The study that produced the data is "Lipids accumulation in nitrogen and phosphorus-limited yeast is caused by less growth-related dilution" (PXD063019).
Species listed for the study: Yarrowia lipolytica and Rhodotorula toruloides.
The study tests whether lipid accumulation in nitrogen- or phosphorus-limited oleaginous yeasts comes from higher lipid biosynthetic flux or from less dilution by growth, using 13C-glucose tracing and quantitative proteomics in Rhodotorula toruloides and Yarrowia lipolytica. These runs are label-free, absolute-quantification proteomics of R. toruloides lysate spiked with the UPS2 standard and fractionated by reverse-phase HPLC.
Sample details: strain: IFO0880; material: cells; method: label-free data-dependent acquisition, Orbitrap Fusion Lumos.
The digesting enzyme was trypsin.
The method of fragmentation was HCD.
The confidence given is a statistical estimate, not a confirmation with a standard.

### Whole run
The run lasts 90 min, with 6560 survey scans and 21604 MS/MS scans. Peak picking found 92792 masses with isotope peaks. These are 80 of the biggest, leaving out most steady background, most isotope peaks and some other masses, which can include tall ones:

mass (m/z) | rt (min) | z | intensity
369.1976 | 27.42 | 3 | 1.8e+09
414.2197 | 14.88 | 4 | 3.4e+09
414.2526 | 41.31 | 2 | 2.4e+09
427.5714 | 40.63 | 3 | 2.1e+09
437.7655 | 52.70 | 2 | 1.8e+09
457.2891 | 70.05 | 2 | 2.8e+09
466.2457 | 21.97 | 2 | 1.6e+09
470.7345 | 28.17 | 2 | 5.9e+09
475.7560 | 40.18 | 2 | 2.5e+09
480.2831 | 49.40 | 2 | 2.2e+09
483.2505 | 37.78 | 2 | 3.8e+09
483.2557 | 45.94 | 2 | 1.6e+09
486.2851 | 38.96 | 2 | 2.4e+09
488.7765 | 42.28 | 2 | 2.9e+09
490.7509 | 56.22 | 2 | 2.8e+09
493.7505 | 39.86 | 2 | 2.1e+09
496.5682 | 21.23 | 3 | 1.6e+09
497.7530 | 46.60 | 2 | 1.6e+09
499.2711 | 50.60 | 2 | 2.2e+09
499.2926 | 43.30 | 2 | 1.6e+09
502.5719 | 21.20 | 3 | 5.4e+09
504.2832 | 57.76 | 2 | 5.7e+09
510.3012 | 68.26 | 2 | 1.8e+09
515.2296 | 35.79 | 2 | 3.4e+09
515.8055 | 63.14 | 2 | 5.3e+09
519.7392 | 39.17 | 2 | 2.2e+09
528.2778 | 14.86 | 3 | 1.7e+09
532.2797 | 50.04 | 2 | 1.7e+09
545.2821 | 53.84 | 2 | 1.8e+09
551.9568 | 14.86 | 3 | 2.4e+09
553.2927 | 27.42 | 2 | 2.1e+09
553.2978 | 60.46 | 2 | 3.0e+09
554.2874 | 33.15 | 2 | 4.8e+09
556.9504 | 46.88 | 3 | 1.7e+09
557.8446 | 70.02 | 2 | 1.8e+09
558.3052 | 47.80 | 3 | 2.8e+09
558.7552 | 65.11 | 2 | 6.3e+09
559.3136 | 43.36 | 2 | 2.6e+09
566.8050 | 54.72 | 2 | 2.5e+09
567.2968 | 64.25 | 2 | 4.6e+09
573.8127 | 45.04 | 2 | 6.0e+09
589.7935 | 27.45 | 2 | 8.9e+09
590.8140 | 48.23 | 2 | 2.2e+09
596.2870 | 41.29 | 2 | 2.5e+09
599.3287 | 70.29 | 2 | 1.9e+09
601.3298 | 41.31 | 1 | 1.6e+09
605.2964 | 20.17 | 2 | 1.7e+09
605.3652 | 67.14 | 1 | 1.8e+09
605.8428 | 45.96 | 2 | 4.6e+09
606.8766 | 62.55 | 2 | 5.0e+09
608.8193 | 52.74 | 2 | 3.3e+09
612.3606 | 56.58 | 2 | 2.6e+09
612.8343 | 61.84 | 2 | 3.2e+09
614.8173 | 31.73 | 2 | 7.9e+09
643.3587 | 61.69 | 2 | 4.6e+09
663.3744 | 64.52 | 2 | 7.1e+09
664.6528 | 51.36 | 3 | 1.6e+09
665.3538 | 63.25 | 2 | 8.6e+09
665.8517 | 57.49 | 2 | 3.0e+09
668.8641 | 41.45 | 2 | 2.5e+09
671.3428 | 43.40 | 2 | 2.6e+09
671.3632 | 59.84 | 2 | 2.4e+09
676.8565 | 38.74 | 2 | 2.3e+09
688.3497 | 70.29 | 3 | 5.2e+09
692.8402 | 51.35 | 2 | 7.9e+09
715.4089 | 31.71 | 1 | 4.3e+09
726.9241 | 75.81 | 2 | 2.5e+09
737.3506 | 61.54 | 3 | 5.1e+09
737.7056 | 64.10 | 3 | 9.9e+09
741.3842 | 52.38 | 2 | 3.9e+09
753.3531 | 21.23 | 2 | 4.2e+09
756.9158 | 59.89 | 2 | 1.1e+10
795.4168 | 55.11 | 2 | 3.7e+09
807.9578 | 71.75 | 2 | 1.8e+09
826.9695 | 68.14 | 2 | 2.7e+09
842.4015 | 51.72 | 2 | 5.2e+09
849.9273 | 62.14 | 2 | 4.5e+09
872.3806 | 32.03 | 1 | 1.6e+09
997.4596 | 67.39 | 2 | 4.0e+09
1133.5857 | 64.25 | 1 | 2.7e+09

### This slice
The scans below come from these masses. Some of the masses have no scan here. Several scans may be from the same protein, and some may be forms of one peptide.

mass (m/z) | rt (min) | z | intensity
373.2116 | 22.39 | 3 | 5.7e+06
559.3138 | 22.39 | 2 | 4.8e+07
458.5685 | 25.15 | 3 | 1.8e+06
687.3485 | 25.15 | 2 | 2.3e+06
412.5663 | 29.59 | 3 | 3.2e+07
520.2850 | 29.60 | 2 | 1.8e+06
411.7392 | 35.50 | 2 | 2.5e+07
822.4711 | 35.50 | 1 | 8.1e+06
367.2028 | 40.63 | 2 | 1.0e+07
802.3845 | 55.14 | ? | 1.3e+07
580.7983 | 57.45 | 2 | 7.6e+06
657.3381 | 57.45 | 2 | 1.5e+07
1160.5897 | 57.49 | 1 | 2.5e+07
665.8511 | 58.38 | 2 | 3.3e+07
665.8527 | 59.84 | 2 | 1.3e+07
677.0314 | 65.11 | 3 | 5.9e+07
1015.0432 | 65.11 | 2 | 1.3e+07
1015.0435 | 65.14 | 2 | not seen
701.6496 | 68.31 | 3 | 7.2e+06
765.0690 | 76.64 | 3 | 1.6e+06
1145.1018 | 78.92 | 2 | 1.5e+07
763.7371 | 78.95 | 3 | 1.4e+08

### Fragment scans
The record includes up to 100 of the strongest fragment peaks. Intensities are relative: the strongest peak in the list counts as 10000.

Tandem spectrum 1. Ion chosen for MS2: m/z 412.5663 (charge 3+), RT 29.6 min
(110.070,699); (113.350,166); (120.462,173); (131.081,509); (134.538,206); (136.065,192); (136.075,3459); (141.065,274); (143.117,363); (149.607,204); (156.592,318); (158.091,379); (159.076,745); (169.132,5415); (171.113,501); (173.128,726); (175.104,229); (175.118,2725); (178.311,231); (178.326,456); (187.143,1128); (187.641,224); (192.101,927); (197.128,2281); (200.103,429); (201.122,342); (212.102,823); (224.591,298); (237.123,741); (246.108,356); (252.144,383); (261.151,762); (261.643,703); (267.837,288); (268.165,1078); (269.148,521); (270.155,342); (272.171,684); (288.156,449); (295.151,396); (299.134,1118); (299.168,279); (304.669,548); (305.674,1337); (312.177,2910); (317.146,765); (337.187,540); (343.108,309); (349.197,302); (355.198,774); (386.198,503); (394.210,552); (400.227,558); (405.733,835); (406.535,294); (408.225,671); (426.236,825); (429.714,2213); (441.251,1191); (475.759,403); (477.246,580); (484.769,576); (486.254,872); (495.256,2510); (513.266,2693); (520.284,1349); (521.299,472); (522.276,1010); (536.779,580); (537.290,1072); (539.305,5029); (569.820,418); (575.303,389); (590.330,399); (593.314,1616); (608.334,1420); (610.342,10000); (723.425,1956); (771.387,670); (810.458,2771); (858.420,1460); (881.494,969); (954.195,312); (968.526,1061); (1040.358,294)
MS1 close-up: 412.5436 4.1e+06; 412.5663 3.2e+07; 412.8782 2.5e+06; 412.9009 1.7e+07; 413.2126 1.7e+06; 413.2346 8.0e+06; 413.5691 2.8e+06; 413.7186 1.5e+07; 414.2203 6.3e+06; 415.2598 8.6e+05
Assignments:
  110.070 imm. H
  131.081 internal AS-CO
  141.065 internal AS-H2O
  143.117 internal VA-CO
  156.592 y2^2
  158.091 y1-NH3
  159.076 internal AS
  169.132 a2
  171.113 internal VA
  173.128 internal SI-CO
  175.118 y1
  197.128 b2
  200.103 internal AQ
  201.122 internal SI
  246.108 internal SAS
  261.643 y4-NH3^2
  268.165 b3
  270.155 y4^2
  295.151 y2-NH3
  305.674 y5^2
  312.177 y2
  317.146 internal ASAS
  337.187 b4-H2O
  355.198 b4
  405.733 y7^2
  408.225 b5-H2O
  426.236 b5
  441.251 y8^2
  475.759 y9-H2O^2
  484.769 y9^2
  495.256 b6-H2O
  513.266 b6
  520.284 y10^2
  522.276 y4-NH3
  539.305 y4
  569.820 y11^2
  593.314 y5-NH3
  608.334 b7-H2O
  610.342 y5
  723.425 y6
  810.458 y7
  881.494 y8
  968.526 y9
Assignment: PVASASIAQVHR
Posterior probability: 99%
Source protein: ABC1 family-domain containing protein (FGENESH: predicted gene_12.266, A0A0K3CP43)

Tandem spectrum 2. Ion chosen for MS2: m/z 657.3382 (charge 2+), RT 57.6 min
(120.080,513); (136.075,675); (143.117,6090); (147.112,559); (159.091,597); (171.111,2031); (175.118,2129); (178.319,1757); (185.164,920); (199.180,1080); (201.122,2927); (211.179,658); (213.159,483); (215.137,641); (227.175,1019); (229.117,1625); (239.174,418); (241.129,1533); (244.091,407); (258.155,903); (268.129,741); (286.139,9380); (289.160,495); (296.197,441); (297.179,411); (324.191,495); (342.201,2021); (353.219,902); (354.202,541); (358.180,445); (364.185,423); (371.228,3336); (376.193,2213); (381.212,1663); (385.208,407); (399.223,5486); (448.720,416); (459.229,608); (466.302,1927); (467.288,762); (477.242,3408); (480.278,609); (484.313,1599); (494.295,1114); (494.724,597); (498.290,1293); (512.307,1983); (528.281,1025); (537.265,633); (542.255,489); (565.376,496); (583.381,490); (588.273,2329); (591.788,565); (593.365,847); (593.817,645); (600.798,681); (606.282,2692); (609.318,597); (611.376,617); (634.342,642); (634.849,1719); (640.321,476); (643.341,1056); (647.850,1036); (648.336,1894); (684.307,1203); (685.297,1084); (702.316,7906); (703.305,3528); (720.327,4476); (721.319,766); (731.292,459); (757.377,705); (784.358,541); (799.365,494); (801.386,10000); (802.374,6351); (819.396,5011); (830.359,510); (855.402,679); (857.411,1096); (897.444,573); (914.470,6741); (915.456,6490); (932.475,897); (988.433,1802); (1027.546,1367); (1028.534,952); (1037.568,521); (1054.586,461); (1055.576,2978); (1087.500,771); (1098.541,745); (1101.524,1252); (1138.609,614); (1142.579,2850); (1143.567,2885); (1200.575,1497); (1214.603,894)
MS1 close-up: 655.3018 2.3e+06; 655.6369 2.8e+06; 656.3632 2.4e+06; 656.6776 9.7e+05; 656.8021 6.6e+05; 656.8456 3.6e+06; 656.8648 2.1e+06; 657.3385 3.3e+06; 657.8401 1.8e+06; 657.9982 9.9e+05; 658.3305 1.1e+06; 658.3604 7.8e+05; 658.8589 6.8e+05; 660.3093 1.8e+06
Assignments:
  143.117 a2
  171.111 b2
  175.118 y1
  185.164 internal LV-CO
  199.180 internal IL-CO
  201.122 internal ID-CO
  213.159 internal LV
  227.175 internal IL
  229.117 internal ID
  268.129 b3-H2O
  286.139 b3
  289.160 y2
  342.201 internal IDI
  358.180 y3-H2O
  371.228 a4
  376.193 y3
  381.212 b4-H2O
  399.223 b4
  459.229 y4-H2O
  477.242 y4
  484.313 a5
  494.295 b5-H2O
  512.307 b5
  583.381 a6
  588.273 y5-H2O
  593.365 b6-H2O
  606.282 y5
  611.376 b6
  648.336 precursor-H2O^2
  685.297 y6-H2O
  703.305 y6
  784.358 y7-H2O
  802.374 y7
  897.444 y8-H2O
  915.456 y8
  1028.534 y9
  1143.567 y10
Assignment: GIDILVN[-17.0265]ETSNR
Posterior probability: 75%
Source protein: FGENESH: predicted gene_16.44 protein (FGENESH: predicted gene_16.44, A0A0K3CR26), if the peptide is right

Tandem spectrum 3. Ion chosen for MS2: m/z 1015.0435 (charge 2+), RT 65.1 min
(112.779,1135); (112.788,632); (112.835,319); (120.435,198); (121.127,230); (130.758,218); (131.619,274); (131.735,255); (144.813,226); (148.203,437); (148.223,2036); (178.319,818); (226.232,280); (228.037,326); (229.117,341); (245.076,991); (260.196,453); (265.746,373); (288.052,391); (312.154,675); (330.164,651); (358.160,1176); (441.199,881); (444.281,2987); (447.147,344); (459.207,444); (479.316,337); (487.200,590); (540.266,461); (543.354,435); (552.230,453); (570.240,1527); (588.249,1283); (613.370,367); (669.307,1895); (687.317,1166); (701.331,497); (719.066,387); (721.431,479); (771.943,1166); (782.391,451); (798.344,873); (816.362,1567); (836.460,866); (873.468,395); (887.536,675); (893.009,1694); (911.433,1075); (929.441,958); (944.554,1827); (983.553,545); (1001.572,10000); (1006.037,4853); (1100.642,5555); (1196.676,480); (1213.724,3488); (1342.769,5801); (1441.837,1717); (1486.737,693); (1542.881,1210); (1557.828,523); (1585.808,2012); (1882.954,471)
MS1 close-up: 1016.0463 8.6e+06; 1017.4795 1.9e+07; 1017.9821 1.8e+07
Assignments:
  229.117 internal DI
  245.076 b2
  260.196 y2
  330.164 a3
  358.160 b3
  444.281 y4
  459.207 a4
  487.200 b4
  543.354 y5
  570.240 b5-H2O
  588.249 b5
  669.307 b6-H2O
  687.317 b6
  771.943 y15^2
  798.344 b7-H2O
  816.362 b7
  836.460 y16^2
  887.536 y8
  893.009 y17^2
  911.433 b8-H2O
  929.441 b8
  944.554 y9
  983.553 y10-H2O
  1001.572 y10
  1006.037 precursor-H2O^2
  1100.642 y11
  1213.724 y12
  1342.769 y13
  1441.837 y14
  1486.737 b14
  1542.881 y15
  1585.808 b15
  1882.954 b18
Assignment: EDIETVELVGGSTRVPSLK
Posterior probability: 99%
Source protein: FGENESH: predicted gene_16.44 protein (FGENESH: predicted gene_16.44, A0A0K3CR26)

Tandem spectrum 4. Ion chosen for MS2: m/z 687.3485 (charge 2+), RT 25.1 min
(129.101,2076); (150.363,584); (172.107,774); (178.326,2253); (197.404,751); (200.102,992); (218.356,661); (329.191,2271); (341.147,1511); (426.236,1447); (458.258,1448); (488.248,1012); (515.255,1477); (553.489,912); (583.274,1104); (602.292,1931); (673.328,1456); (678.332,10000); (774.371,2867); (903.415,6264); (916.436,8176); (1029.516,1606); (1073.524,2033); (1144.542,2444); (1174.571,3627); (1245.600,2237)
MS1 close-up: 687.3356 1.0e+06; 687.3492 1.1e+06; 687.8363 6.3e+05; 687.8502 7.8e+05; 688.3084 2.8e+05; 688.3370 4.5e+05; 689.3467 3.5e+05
Assignments:
  458.258 b4
  488.248 y4
  515.255 y9^2
  678.332 precursor-H2O^2
  916.436 y8
  1029.516 y9
  1144.542 y10
  1245.600 y11
Assignment: KTDLPTTEEPSR
Posterior probability: 90%
Source protein: FGENESH: predicted gene_16.44 protein (FGENESH: predicted gene_16.44, A0A0K3CR26)

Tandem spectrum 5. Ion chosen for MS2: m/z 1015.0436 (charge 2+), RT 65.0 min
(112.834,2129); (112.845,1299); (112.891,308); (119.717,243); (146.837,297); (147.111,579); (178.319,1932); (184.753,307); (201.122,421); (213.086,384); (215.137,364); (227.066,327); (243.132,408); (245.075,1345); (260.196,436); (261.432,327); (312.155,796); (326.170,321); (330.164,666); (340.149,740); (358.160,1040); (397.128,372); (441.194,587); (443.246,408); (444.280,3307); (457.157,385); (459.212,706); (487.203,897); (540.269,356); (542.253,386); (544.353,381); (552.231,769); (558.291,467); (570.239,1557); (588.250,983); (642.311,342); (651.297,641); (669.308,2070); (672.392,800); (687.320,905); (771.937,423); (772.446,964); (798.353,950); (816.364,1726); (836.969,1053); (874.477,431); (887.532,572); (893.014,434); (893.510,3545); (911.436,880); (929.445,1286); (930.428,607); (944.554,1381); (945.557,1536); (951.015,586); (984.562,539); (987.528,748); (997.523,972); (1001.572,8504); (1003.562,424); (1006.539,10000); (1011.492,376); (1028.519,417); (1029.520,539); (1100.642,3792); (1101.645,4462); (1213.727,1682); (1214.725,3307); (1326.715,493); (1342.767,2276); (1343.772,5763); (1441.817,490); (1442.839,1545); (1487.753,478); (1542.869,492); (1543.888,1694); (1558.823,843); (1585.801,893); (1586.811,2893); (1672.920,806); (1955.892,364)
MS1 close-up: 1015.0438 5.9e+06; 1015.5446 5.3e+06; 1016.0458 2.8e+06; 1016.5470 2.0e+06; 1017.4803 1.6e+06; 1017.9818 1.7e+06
The same precursor as scan 3 and at about the same time. Shared peaks include that scan's y10, y11, y12, y13, y14, y15, y15^2 and y17^2.
Assignments:
  147.111 y1
  201.122 internal TV
  215.137 internal IE-CO
  227.066 b2-H2O
  243.132 internal IE
  245.075 b2
  260.196 y2
  330.164 a3
  340.149 b3-H2O
  358.160 b3
  443.246 internal IETV
  444.280 y4
  487.203 b4
  570.239 b5-H2O
  588.250 b5
  669.308 b6-H2O
  687.320 b6
  771.937 y15^2
  798.353 b7-H2O
  816.364 b7
  887.532 y8
  893.014 y17^2
  911.436 b8-H2O
  929.445 b8
  944.554 y9
  945.557 y9 iso1
  1001.572 y10
  1006.539 precursor-NH3^2
  1028.519 b9
  1029.520 b9 iso1
  1100.642 y11
  1101.645 y11 iso1
  1213.727 y12
  1342.767 y13
  1441.817 y14
  1542.869 y15
  1585.801 b15
Assignment: EDIETVELVGGSTRVPSLK
Posterior probability: 99%
Source protein: FGENESH: predicted gene_16.44 protein (FGENESH: predicted gene_16.44, A0A0K3CR26)

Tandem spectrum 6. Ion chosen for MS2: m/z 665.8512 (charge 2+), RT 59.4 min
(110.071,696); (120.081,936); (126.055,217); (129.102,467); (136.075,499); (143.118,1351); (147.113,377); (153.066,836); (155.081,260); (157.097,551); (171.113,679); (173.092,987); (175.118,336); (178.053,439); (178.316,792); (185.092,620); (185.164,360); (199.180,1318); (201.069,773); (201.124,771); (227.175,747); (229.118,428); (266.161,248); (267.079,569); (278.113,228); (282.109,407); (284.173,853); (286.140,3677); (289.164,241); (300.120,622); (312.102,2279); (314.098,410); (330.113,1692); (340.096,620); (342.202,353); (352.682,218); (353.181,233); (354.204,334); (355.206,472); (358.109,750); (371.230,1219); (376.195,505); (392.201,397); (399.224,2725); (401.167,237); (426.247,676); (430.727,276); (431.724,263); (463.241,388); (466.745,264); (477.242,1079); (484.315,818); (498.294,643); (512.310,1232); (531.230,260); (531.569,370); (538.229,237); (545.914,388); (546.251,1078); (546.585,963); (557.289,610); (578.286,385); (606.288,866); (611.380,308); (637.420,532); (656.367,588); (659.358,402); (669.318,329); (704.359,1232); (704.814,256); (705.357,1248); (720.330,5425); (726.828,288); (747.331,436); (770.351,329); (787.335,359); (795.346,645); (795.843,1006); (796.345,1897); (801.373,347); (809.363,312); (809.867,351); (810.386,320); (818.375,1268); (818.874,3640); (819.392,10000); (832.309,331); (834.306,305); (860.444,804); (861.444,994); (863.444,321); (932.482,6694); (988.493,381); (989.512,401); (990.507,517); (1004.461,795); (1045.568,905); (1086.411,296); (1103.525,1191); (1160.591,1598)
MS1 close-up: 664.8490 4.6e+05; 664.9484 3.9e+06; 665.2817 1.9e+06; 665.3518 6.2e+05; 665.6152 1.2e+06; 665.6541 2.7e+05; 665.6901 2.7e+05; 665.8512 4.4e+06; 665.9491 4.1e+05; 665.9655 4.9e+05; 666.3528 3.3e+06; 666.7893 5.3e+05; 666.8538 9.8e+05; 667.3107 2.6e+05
Assignments:
  143.118 a2
  171.113 b2
  175.118 y1
  199.180 internal IL-CO
  201.124 internal ID-CO
  227.175 internal IL
  229.118 internal ID
  286.140 b3
  289.164 y2
  342.202 internal IDI
  371.230 a4
  376.195 y3
  399.224 b4
  466.745 y8^2
  477.242 y4
  484.315 a5
  512.310 b5
  606.288 y5
  611.380 b6
  720.330 y6
  819.392 y7
  932.482 y8
  1045.568 y9
  1160.591 y10
Assignment: GIDILVNETSNR
Posterior probability: 99%
Source protein: FGENESH: predicted gene_16.44 protein (FGENESH: predicted gene_16.44, A0A0K3CR26)

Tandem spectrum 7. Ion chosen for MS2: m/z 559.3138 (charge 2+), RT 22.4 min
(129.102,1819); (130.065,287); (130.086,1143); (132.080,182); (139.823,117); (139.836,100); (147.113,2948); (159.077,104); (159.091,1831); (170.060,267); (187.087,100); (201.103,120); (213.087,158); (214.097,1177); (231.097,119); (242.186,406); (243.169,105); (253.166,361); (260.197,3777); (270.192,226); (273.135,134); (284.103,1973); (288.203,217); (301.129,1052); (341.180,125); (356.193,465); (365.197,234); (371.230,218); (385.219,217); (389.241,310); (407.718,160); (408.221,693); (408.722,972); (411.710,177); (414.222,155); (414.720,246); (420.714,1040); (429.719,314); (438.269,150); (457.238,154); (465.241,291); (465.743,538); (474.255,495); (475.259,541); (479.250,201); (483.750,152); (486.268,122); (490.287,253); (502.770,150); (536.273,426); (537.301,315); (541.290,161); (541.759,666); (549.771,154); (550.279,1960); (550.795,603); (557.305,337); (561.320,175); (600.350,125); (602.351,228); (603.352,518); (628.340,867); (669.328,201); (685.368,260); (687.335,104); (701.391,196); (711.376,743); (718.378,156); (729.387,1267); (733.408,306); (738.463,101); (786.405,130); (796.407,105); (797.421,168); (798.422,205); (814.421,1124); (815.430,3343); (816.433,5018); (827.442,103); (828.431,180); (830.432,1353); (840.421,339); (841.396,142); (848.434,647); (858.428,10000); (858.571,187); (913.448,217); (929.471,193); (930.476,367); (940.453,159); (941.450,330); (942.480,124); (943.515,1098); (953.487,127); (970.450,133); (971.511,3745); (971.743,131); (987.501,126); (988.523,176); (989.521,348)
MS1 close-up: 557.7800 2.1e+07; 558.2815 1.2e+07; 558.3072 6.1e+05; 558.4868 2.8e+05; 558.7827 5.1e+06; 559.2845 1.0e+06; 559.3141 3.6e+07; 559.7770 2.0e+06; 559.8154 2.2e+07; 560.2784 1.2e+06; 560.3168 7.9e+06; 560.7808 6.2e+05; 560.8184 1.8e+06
Assignments:
  129.102 y1-H2O
  130.086 y1-NH3
  147.113 y1
  213.087 internal TE-H2O
  231.097 internal TE
  242.186 y2-H2O
  243.169 y2-NH3
  253.166 b2-NH3
  260.197 y2
  270.192 b2
  356.193 b7-H2O^2
  365.197 b7^2
  371.230 y3-H2O
  385.219 b3
  389.241 y3
  420.714 b8-H2O^2
  429.719 b8^2
  486.268 b4
  490.287 y4
  502.770 y9^2
  550.795 precursor-NH3^2
  557.305 b5
  561.320 y5
  600.350 a6
  628.340 b6
  701.391 a7
  711.376 b7-H2O
  729.387 b7
  733.408 y7
  830.432 y8-H2O
  840.421 b8-H2O
  841.396 b8-NH3
  848.434 y8
  858.428 b8
  943.515 a9
  971.511 b9
  987.501 y9-NH3
Assignment: LRDTAATELK
Posterior probability: 99%
Source protein: FGENESH: predicted gene_16.44 protein (FGENESH: predicted gene_16.44, A0A0K3CR26)

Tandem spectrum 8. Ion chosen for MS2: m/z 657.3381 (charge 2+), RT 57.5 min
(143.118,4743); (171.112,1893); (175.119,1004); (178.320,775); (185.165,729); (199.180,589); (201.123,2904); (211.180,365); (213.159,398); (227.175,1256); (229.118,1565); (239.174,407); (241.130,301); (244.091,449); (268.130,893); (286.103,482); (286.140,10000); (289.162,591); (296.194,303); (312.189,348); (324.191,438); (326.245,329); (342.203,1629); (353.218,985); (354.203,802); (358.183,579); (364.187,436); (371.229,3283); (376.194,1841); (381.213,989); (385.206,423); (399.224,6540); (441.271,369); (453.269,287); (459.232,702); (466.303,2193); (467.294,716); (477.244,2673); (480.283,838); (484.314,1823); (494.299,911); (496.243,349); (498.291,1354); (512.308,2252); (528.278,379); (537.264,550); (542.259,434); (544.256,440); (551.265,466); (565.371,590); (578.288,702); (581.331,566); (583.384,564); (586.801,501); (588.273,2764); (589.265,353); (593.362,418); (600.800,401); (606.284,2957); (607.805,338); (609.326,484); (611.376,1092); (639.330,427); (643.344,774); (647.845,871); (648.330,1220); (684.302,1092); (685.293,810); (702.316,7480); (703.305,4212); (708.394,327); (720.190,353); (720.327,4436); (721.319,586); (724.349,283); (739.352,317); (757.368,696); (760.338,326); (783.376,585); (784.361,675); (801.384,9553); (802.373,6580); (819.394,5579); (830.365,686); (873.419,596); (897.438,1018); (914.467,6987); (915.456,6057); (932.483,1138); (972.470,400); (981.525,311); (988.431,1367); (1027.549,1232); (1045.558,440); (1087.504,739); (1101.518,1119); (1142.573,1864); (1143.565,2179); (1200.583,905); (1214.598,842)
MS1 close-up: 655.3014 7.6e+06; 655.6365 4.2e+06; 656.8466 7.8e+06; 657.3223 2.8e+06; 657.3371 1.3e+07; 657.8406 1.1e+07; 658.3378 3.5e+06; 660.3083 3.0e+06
Against scan 6, this peptide measures about 17.03 Da lighter. Recurring here: that scan's b4, b5, b6, y1, y2, y3, y4 and y5. Moved by the same mass: scan 6's y6 to 703.305, y7 to 802.373, y8 to 915.456, y10 to 1143.565.
Assignments:
  143.118 a2
  171.112 b2
  175.119 y1
  185.165 internal LV-CO
  199.180 internal IL-CO
  201.123 internal ID-CO
  213.159 internal LV
  227.175 internal IL
  229.118 internal ID
  268.130 b3-H2O
  286.140 b3
  289.162 y2
  326.245 internal ILV
  342.203 internal IDI
  358.183 y3-H2O
  371.229 a4
  376.194 y3
  381.213 b4-H2O
  399.224 b4
  441.271 internal DILV
  459.232 y4-H2O
  477.244 y4
  484.314 a5
  494.299 b5-H2O
  512.308 b5
  583.384 a6
  588.273 y5-H2O
  593.362 b6-H2O
  606.284 y5
  611.376 b6
  648.330 precursor-H2O^2
  685.293 y6-H2O
  703.305 y6
  708.394 b7
  784.361 y7-H2O
  802.373 y7
  897.438 y8-H2O
  915.456 y8
  1143.565 y10
Assignment: GIDILVN[-17.0265]ETSNR
Posterior probability: 75%
Source protein: FGENESH: predicted gene_16.44 protein (FGENESH: predicted gene_16.44, A0A0K3CR26), if the peptide is right

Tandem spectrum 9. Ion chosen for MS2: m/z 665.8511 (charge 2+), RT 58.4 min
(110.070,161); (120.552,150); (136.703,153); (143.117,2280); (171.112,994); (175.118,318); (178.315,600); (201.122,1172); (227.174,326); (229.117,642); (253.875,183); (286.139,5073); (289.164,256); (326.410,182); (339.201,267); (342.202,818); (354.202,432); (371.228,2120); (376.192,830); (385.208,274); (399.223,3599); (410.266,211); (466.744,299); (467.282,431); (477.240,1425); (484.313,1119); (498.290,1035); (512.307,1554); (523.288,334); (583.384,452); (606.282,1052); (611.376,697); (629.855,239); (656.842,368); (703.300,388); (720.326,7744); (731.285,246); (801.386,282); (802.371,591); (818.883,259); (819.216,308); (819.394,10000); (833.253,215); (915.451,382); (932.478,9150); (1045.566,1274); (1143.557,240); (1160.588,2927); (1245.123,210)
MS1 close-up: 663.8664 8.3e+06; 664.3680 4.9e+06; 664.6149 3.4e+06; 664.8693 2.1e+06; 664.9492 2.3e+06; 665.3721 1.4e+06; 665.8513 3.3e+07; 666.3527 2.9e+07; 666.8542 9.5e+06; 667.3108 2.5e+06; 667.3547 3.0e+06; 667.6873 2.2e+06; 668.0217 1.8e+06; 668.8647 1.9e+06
The same precursor as scan 6. Recurring here: scan 6's y4, y5, y6, y7, y8, y8^2, y9 and y10.
Assignments:
  143.117 a2
  171.112 b2
  175.118 y1
  201.122 internal ID-CO
  227.174 internal IL
  229.117 internal ID
  286.139 b3
  289.164 y2
  342.202 internal IDI
  371.228 a4
  376.192 y3
  399.223 b4
  466.744 y8^2
  477.240 y4
  484.313 a5
  512.307 b5
  523.288 y9^2
  583.384 a6
  606.282 y5
  611.376 b6
  656.842 precursor-H2O^2
  703.300 y6-NH3
  720.326 y6
  801.386 y7-H2O
  802.371 y7-NH3
  819.394 y7
  915.451 y8-NH3
  932.478 y8
  1045.566 y9
  1143.557 y10-NH3
  1160.588 y10
Assignment: GIDILVNETSNR
Posterior probability: 99%
Source protein: FGENESH: predicted gene_16.44 protein (FGENESH: predicted gene_16.44, A0A0K3CR26)

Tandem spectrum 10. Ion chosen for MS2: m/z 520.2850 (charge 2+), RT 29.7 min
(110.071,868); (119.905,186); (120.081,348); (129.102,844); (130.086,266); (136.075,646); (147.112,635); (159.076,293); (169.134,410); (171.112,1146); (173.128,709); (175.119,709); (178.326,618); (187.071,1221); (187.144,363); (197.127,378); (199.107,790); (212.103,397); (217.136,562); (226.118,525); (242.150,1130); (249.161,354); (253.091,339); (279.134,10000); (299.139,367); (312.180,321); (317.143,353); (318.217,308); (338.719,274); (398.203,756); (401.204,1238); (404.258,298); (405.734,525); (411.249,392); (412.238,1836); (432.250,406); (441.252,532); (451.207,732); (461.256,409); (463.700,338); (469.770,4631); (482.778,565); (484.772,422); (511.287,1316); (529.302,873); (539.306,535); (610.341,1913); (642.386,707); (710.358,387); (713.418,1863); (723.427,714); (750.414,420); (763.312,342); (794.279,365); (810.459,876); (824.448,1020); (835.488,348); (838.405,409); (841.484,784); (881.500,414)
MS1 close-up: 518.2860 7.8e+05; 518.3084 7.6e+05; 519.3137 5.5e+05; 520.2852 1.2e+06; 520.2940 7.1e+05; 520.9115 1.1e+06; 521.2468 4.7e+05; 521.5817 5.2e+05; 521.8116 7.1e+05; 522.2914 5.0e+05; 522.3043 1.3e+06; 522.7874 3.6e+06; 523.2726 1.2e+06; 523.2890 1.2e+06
Against scan 1, this peptide measures about 196.12 Da lighter. The two peak together, so the shorter may have broken off the longer in the ion source. The peaks in common include that scan's y4, y5, y6, y7, y7^2, y8, y8^2 and y9^2. Shifted by that mass: that scan's b4 to 159.076 (b2 here), b6 to 317.143 (b4 here).
Assignments:
  110.071 imm. H
  159.076 b2
  175.119 y1
  212.103 b3-H2O
  299.139 b4-H2O
  312.180 y2
  317.143 b4
  405.734 y7^2
  411.249 y3
  432.250 y8-H2O^2
  441.252 y8^2
  484.772 y9^2
  511.287 precursor-H2O^2
  539.306 y4
  610.341 y5
  723.427 y6
  810.459 y7
  881.500 y8
Assignment: ASASIAQVHR
Posterior probability: 99%
Source protein: ABC1 family-domain containing protein (FGENESH: predicted gene_12.266, A0A0K3CP43)

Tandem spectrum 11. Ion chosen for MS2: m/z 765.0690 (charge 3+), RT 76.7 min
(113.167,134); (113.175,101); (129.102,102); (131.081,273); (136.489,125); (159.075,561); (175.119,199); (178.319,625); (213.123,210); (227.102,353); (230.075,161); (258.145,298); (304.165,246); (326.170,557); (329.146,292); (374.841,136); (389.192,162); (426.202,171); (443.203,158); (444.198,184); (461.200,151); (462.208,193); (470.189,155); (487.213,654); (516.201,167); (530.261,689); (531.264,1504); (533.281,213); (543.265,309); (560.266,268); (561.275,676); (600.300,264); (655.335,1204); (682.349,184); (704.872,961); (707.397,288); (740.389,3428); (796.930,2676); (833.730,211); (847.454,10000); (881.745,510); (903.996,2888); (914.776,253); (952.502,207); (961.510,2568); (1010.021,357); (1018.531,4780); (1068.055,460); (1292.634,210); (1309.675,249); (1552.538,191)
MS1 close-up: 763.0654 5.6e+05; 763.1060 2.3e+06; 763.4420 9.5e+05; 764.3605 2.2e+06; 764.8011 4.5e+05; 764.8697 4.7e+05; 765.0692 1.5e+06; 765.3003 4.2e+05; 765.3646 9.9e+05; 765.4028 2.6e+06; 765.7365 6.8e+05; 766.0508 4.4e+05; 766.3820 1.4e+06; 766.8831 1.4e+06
Assignments:
  131.081 a2
  159.075 b2
  175.119 y1
  258.145 b3
  329.146 internal VND
  470.189 b5-NH3
  487.213 b5
  600.300 b6
  655.335 y10^2
  704.872 y11^2
  740.389 y12^2
  796.930 y13^2
  847.454 y14^2
  903.996 y15^2
  952.502 y16-H2O^2
  961.510 y16^2
  1010.021 y17-NH3^2
  1018.531 y17^2
  1292.634 y10-NH3
  1309.675 y10
Assignment: SAVNDITIAVPVW[+3.9949]YTEAQRR
Posterior probability: 75%
Source protein: FGENESH: predicted gene_16.44 protein (FGENESH: predicted gene_16.44, A0A0K3CR26), if the peptide is right

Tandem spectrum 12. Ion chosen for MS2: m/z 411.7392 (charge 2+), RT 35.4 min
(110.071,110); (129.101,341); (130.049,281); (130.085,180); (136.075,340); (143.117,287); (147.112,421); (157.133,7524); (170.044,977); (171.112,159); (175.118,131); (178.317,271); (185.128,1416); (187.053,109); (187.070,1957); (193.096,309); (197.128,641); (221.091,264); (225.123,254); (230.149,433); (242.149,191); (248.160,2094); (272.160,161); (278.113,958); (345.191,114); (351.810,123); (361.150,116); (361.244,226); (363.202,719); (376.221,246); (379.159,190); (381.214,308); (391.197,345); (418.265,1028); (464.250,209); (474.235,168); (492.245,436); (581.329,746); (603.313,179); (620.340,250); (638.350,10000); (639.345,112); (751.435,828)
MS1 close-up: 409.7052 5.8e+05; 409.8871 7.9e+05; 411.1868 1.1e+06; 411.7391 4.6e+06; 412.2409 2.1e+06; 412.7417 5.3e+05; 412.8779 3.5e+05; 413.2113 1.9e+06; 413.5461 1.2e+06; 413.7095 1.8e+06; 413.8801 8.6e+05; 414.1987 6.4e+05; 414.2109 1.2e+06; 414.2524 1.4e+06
Assignments:
  129.101 y1-H2O
  130.085 y1-NH3
  136.075 imm. Y
  143.117 internal LG-CO
  147.112 y1
  157.133 a2
  171.112 internal LG
  185.128 b2
  193.096 internal GY-CO
  221.091 internal GY
  230.149 y2-H2O
  242.149 b3
  248.160 y2
  272.160 internal GIT
  278.113 internal GYG
  361.244 y3
  376.221 y7^2
  391.197 internal LGYG
  418.265 y4
  581.329 y5
  620.340 y6-H2O
  638.350 y6
  751.435 y7
Assignment: ALGYGITK
Posterior probability: 99%
Source protein: FGENESH: predicted gene_16.44 protein (FGENESH: predicted gene_16.44, A0A0K3CR26)

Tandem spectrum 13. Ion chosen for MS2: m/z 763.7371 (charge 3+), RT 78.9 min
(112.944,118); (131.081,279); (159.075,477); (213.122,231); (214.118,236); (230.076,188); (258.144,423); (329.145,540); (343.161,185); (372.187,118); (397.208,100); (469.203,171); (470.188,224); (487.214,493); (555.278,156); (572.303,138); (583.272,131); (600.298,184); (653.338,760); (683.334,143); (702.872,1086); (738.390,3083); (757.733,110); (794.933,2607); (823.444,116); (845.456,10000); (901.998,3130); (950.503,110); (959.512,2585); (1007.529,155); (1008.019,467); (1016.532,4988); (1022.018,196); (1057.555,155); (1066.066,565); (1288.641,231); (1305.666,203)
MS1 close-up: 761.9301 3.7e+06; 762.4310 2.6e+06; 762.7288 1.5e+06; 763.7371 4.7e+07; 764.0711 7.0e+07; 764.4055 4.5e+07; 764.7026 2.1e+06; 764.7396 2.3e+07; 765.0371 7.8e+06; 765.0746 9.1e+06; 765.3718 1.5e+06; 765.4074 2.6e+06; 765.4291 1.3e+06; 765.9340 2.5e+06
Assignments:
  131.081 a2
  159.075 b2
  214.118 internal VN
  230.076 internal ND
  258.144 b3
  329.145 internal VND
  343.161 internal NDI
  372.187 b4
  469.203 b5-H2O
  470.188 b5-NH3
  487.214 b5
  555.278 y8^2
  572.303 a6
  583.272 b6-NH3
  600.298 b6
  653.338 y10^2
  683.334 b7-H2O
  702.872 y11^2
  738.390 y12^2
  757.733 precursor-H2O^3
  794.933 y13^2
  845.456 y14^2
  901.998 y15^2
  950.503 y16-H2O^2
  959.512 y16^2
  1007.529 y17-H2O^2
  1008.019 y17-NH3^2
  1016.532 y17^2
  1057.555 y18-NH3^2
  1066.066 y18^2
  1288.641 y10-NH3
  1305.666 y10
Assignment: SAVNDITIAVPVWYTEAQRR
Posterior probability: 99%
Source protein: FGENESH: predicted gene_16.44 protein (FGENESH: predicted gene_16.44, A0A0K3CR26)

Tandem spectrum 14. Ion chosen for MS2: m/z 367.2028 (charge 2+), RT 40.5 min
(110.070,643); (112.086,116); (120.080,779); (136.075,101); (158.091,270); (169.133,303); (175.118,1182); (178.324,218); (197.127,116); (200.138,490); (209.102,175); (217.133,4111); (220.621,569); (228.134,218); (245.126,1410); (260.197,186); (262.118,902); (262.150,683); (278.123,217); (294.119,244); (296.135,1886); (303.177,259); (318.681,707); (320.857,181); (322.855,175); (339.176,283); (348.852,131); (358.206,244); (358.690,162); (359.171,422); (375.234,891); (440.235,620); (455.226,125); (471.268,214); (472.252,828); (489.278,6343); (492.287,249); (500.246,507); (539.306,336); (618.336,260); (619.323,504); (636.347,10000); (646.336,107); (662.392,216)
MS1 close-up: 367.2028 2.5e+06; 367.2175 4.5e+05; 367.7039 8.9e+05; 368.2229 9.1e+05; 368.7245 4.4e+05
Assignments:
  112.086 imm. R-NH3
  120.080 imm. F
  158.091 y1-NH3
  175.118 y1
  217.133 a2
  228.134 internal GGI
  245.126 b2
  262.118 internal FGG
  262.150 y2
  318.681 y6^2
  358.206 y3-NH3
  358.690 precursor-NH3^2
  359.171 b4
  375.234 y3
  471.268 y5-H2O
  472.252 b5
  489.278 y5
  618.336 y6-H2O
  619.323 y6-NH3
  636.347 y6
Assignment: PFGGISR
Posterior probability: 75%

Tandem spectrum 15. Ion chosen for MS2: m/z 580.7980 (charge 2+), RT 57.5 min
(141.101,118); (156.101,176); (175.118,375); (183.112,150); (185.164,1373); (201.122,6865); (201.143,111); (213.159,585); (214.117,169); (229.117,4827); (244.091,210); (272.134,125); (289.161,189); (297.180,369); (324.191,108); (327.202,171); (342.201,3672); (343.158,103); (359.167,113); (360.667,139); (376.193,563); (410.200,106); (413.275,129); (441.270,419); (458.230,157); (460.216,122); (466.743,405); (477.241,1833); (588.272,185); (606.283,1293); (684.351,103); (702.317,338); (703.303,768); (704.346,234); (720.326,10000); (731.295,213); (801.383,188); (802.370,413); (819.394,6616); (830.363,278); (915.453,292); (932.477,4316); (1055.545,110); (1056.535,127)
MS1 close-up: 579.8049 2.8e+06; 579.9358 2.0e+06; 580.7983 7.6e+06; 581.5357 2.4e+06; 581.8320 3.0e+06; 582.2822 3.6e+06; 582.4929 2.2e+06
Compared with scan 9, this peptide measures about 170.11 Da lighter. The peaks in common include scan 9's y2, y3, y4, y5, y6, y7, y8 and y8^2. Shifted by that mass: scan 9's b4 to 229.117 (b2 here), b5 to 342.201 (b3 here), b6 to 441.270 (b4 here).
Assignments:
  175.118 y1
  185.164 internal LV-CO
  201.122 a2
  213.159 internal LV
  214.117 internal VN
  229.117 b2
  244.091 internal NE
  272.134 y2-NH3
  289.161 y2
  324.191 b3-H2O
  327.202 internal LVN
  342.201 b3
  343.158 internal VNE
  359.167 y3-NH3
  360.667 y6^2
  376.193 y3
  410.200 y7^2
  413.275 a4
  441.270 b4
  458.230 y8-NH3^2
  460.216 y4-NH3
  466.743 y8^2
  477.241 y4
  588.272 y5-H2O
  606.283 y5
  684.351 b6
  702.317 y6-H2O
  703.303 y6-NH3
  720.326 y6
  801.383 y7-H2O
  802.370 y7-NH3
  819.394 y7
  915.453 y8-NH3
  932.477 y8
Assignment: DILVNETSNR
Posterior probability: 99%
Source protein: FGENESH: predicted gene_16.44 protein (FGENESH: predicted gene_16.44, A0A0K3CR26)

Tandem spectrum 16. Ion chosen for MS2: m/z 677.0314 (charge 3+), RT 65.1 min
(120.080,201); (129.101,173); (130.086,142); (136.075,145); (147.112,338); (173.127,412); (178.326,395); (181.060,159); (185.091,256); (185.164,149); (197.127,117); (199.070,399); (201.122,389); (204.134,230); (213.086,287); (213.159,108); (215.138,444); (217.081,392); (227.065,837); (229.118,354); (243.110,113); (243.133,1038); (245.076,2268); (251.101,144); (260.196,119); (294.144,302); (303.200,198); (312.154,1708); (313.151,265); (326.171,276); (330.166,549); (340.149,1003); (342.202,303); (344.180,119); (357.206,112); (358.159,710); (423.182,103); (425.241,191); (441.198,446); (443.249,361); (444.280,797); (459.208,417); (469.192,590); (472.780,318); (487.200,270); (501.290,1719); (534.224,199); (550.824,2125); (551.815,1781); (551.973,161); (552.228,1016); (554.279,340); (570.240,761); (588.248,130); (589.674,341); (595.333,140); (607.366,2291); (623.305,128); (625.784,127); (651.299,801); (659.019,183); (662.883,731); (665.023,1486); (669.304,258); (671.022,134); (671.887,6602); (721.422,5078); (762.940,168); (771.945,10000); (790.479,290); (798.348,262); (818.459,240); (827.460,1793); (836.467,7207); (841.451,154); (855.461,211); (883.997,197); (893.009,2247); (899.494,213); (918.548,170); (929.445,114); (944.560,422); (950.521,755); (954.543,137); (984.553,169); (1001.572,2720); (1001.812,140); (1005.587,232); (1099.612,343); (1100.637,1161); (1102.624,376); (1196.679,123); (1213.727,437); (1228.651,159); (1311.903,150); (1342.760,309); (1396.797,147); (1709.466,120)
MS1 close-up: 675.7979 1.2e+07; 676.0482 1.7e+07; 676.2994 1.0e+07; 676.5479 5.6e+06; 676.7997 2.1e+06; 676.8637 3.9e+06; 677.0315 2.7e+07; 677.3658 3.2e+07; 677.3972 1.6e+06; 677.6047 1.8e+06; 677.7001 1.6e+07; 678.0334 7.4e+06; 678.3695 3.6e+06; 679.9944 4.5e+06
Same neutral mass as scan 3, at another charge and at about the same time. Recurring here: that scan's y9, y10, y11, y12, y13, y15^2, y16^2 and y17^2.
Assignments:
  129.101 y1-H2O
  130.086 y1-NH3
  147.112 y1
  173.127 internal TV-CO
  185.091 internal PS
  185.164 internal LV-CO
  197.127 internal VP
  201.122 internal TV
  213.159 internal LV
  215.138 internal IE-CO
  217.081 a2
  227.065 b2-H2O
  229.118 internal DI
  243.133 internal IE
  245.076 b2
  260.196 y2
  326.171 internal IET-H2O
  330.166 a3
  340.149 b3-H2O
  342.202 internal VEL
  344.180 internal IET
  358.159 b3
  443.249 internal IETV
  444.280 y4
  459.208 a4
  469.192 b4-H2O
  472.780 y9^2
  487.200 b4
  501.290 y10^2
  550.824 y11^2
  570.240 b5-H2O
  588.248 b5
  607.366 y12^2
  662.883 y13-H2O^2
  669.304 b6-H2O
  671.022 precursor-H2O^3
  671.887 y13^2
  721.422 y14^2
  762.940 y15-H2O^2
  771.945 y15^2
  798.348 b7-H2O
  827.460 y16-H2O^2
  836.467 y16^2
  883.997 y17-H2O^2
  893.009 y17^2
  929.445 b8
  944.560 y9
  950.521 y18^2
  984.553 y10-NH3
  1001.572 y10
  1100.637 y11
  1213.727 y12
  1342.760 y13
Assignment: EDIETVELVGGSTRVPSLK
Posterior probability: 99%
Source protein: FGENESH: predicted gene_16.44 protein (FGENESH: predicted gene_16.44, A0A0K3CR26)

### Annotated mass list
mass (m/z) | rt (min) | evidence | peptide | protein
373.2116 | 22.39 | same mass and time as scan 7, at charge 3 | LRDTAATELK | FGENESH: predicted gene_16.44 protein (A0A0K3CR26)
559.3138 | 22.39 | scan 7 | LRDTAATELK | FGENESH: predicted gene_16.44 protein (A0A0K3CR26)
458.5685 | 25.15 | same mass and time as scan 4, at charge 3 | KTDLPTTEEPSR | FGENESH: predicted gene_16.44 protein (A0A0K3CR26)
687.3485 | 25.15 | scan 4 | KTDLPTTEEPSR | FGENESH: predicted gene_16.44 protein (A0A0K3CR26)
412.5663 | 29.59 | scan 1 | PVASASIAQVHR | ABC1 family-domain containing protein (A0A0K3CP43)
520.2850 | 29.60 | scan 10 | ASASIAQVHR | ABC1 family-domain containing protein (A0A0K3CP43)
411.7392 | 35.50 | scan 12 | ALGYGITK | FGENESH: predicted gene_16.44 protein (A0A0K3CR26)
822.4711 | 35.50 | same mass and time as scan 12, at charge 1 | ALGYGITK | FGENESH: predicted gene_16.44 protein (A0A0K3CR26)
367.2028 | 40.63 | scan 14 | PFGGISR (uncertain) | -
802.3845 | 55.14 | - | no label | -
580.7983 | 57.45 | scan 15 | DILVNETSNR | FGENESH: predicted gene_16.44 protein (A0A0K3CR26)
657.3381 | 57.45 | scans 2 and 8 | GIDILVN[-17.0265]ETSNR (uncertain) | FGENESH: predicted gene_16.44 protein (A0A0K3CR26), if the peptide is right
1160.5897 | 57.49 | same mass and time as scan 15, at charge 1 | DILVNETSNR | FGENESH: predicted gene_16.44 protein (A0A0K3CR26)
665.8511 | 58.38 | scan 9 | GIDILVNETSNR | FGENESH: predicted gene_16.44 protein (A0A0K3CR26)
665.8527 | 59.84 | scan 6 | GIDILVNETSNR | FGENESH: predicted gene_16.44 protein (A0A0K3CR26)
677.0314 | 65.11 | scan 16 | EDIETVELVGGSTRVPSLK | FGENESH: predicted gene_16.44 protein (A0A0K3CR26)
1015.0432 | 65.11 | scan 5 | EDIETVELVGGSTRVPSLK | FGENESH: predicted gene_16.44 protein (A0A0K3CR26)
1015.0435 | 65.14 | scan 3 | EDIETVELVGGSTRVPSLK | FGENESH: predicted gene_16.44 protein (A0A0K3CR26)
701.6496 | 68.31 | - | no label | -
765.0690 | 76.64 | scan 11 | SAVNDITIAVPVW[+3.9949]YTEAQRR (uncertain) | FGENESH: predicted gene_16.44 protein (A0A0K3CR26), if the peptide is right
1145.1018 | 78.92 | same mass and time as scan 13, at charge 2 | SAVNDITIAVPVWYTEAQRR | FGENESH: predicted gene_16.44 protein (A0A0K3CR26)
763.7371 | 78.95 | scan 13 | SAVNDITIAVPVWYTEAQRR | FGENESH: predicted gene_16.44 protein (A0A0K3CR26)

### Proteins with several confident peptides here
- Scans 1 and 10: 2 peptides of ABC1 family-domain containing protein (FGENESH: predicted gene_12.266, A0A0K3CP43). These scans cover residues 188-199 of its 606 residues.
- Scans 3, 4, 5, 6, 7, 9, 12, 13, 15 and 16: 7 peptides of FGENESH: predicted gene_16.44 protein (FGENESH: predicted gene_16.44, A0A0K3CR26). These scans cover residues 23-34, 125-154, 178-196 and 332-350 of its 793 residues. Scans 2, 8 and 11 may belong here too.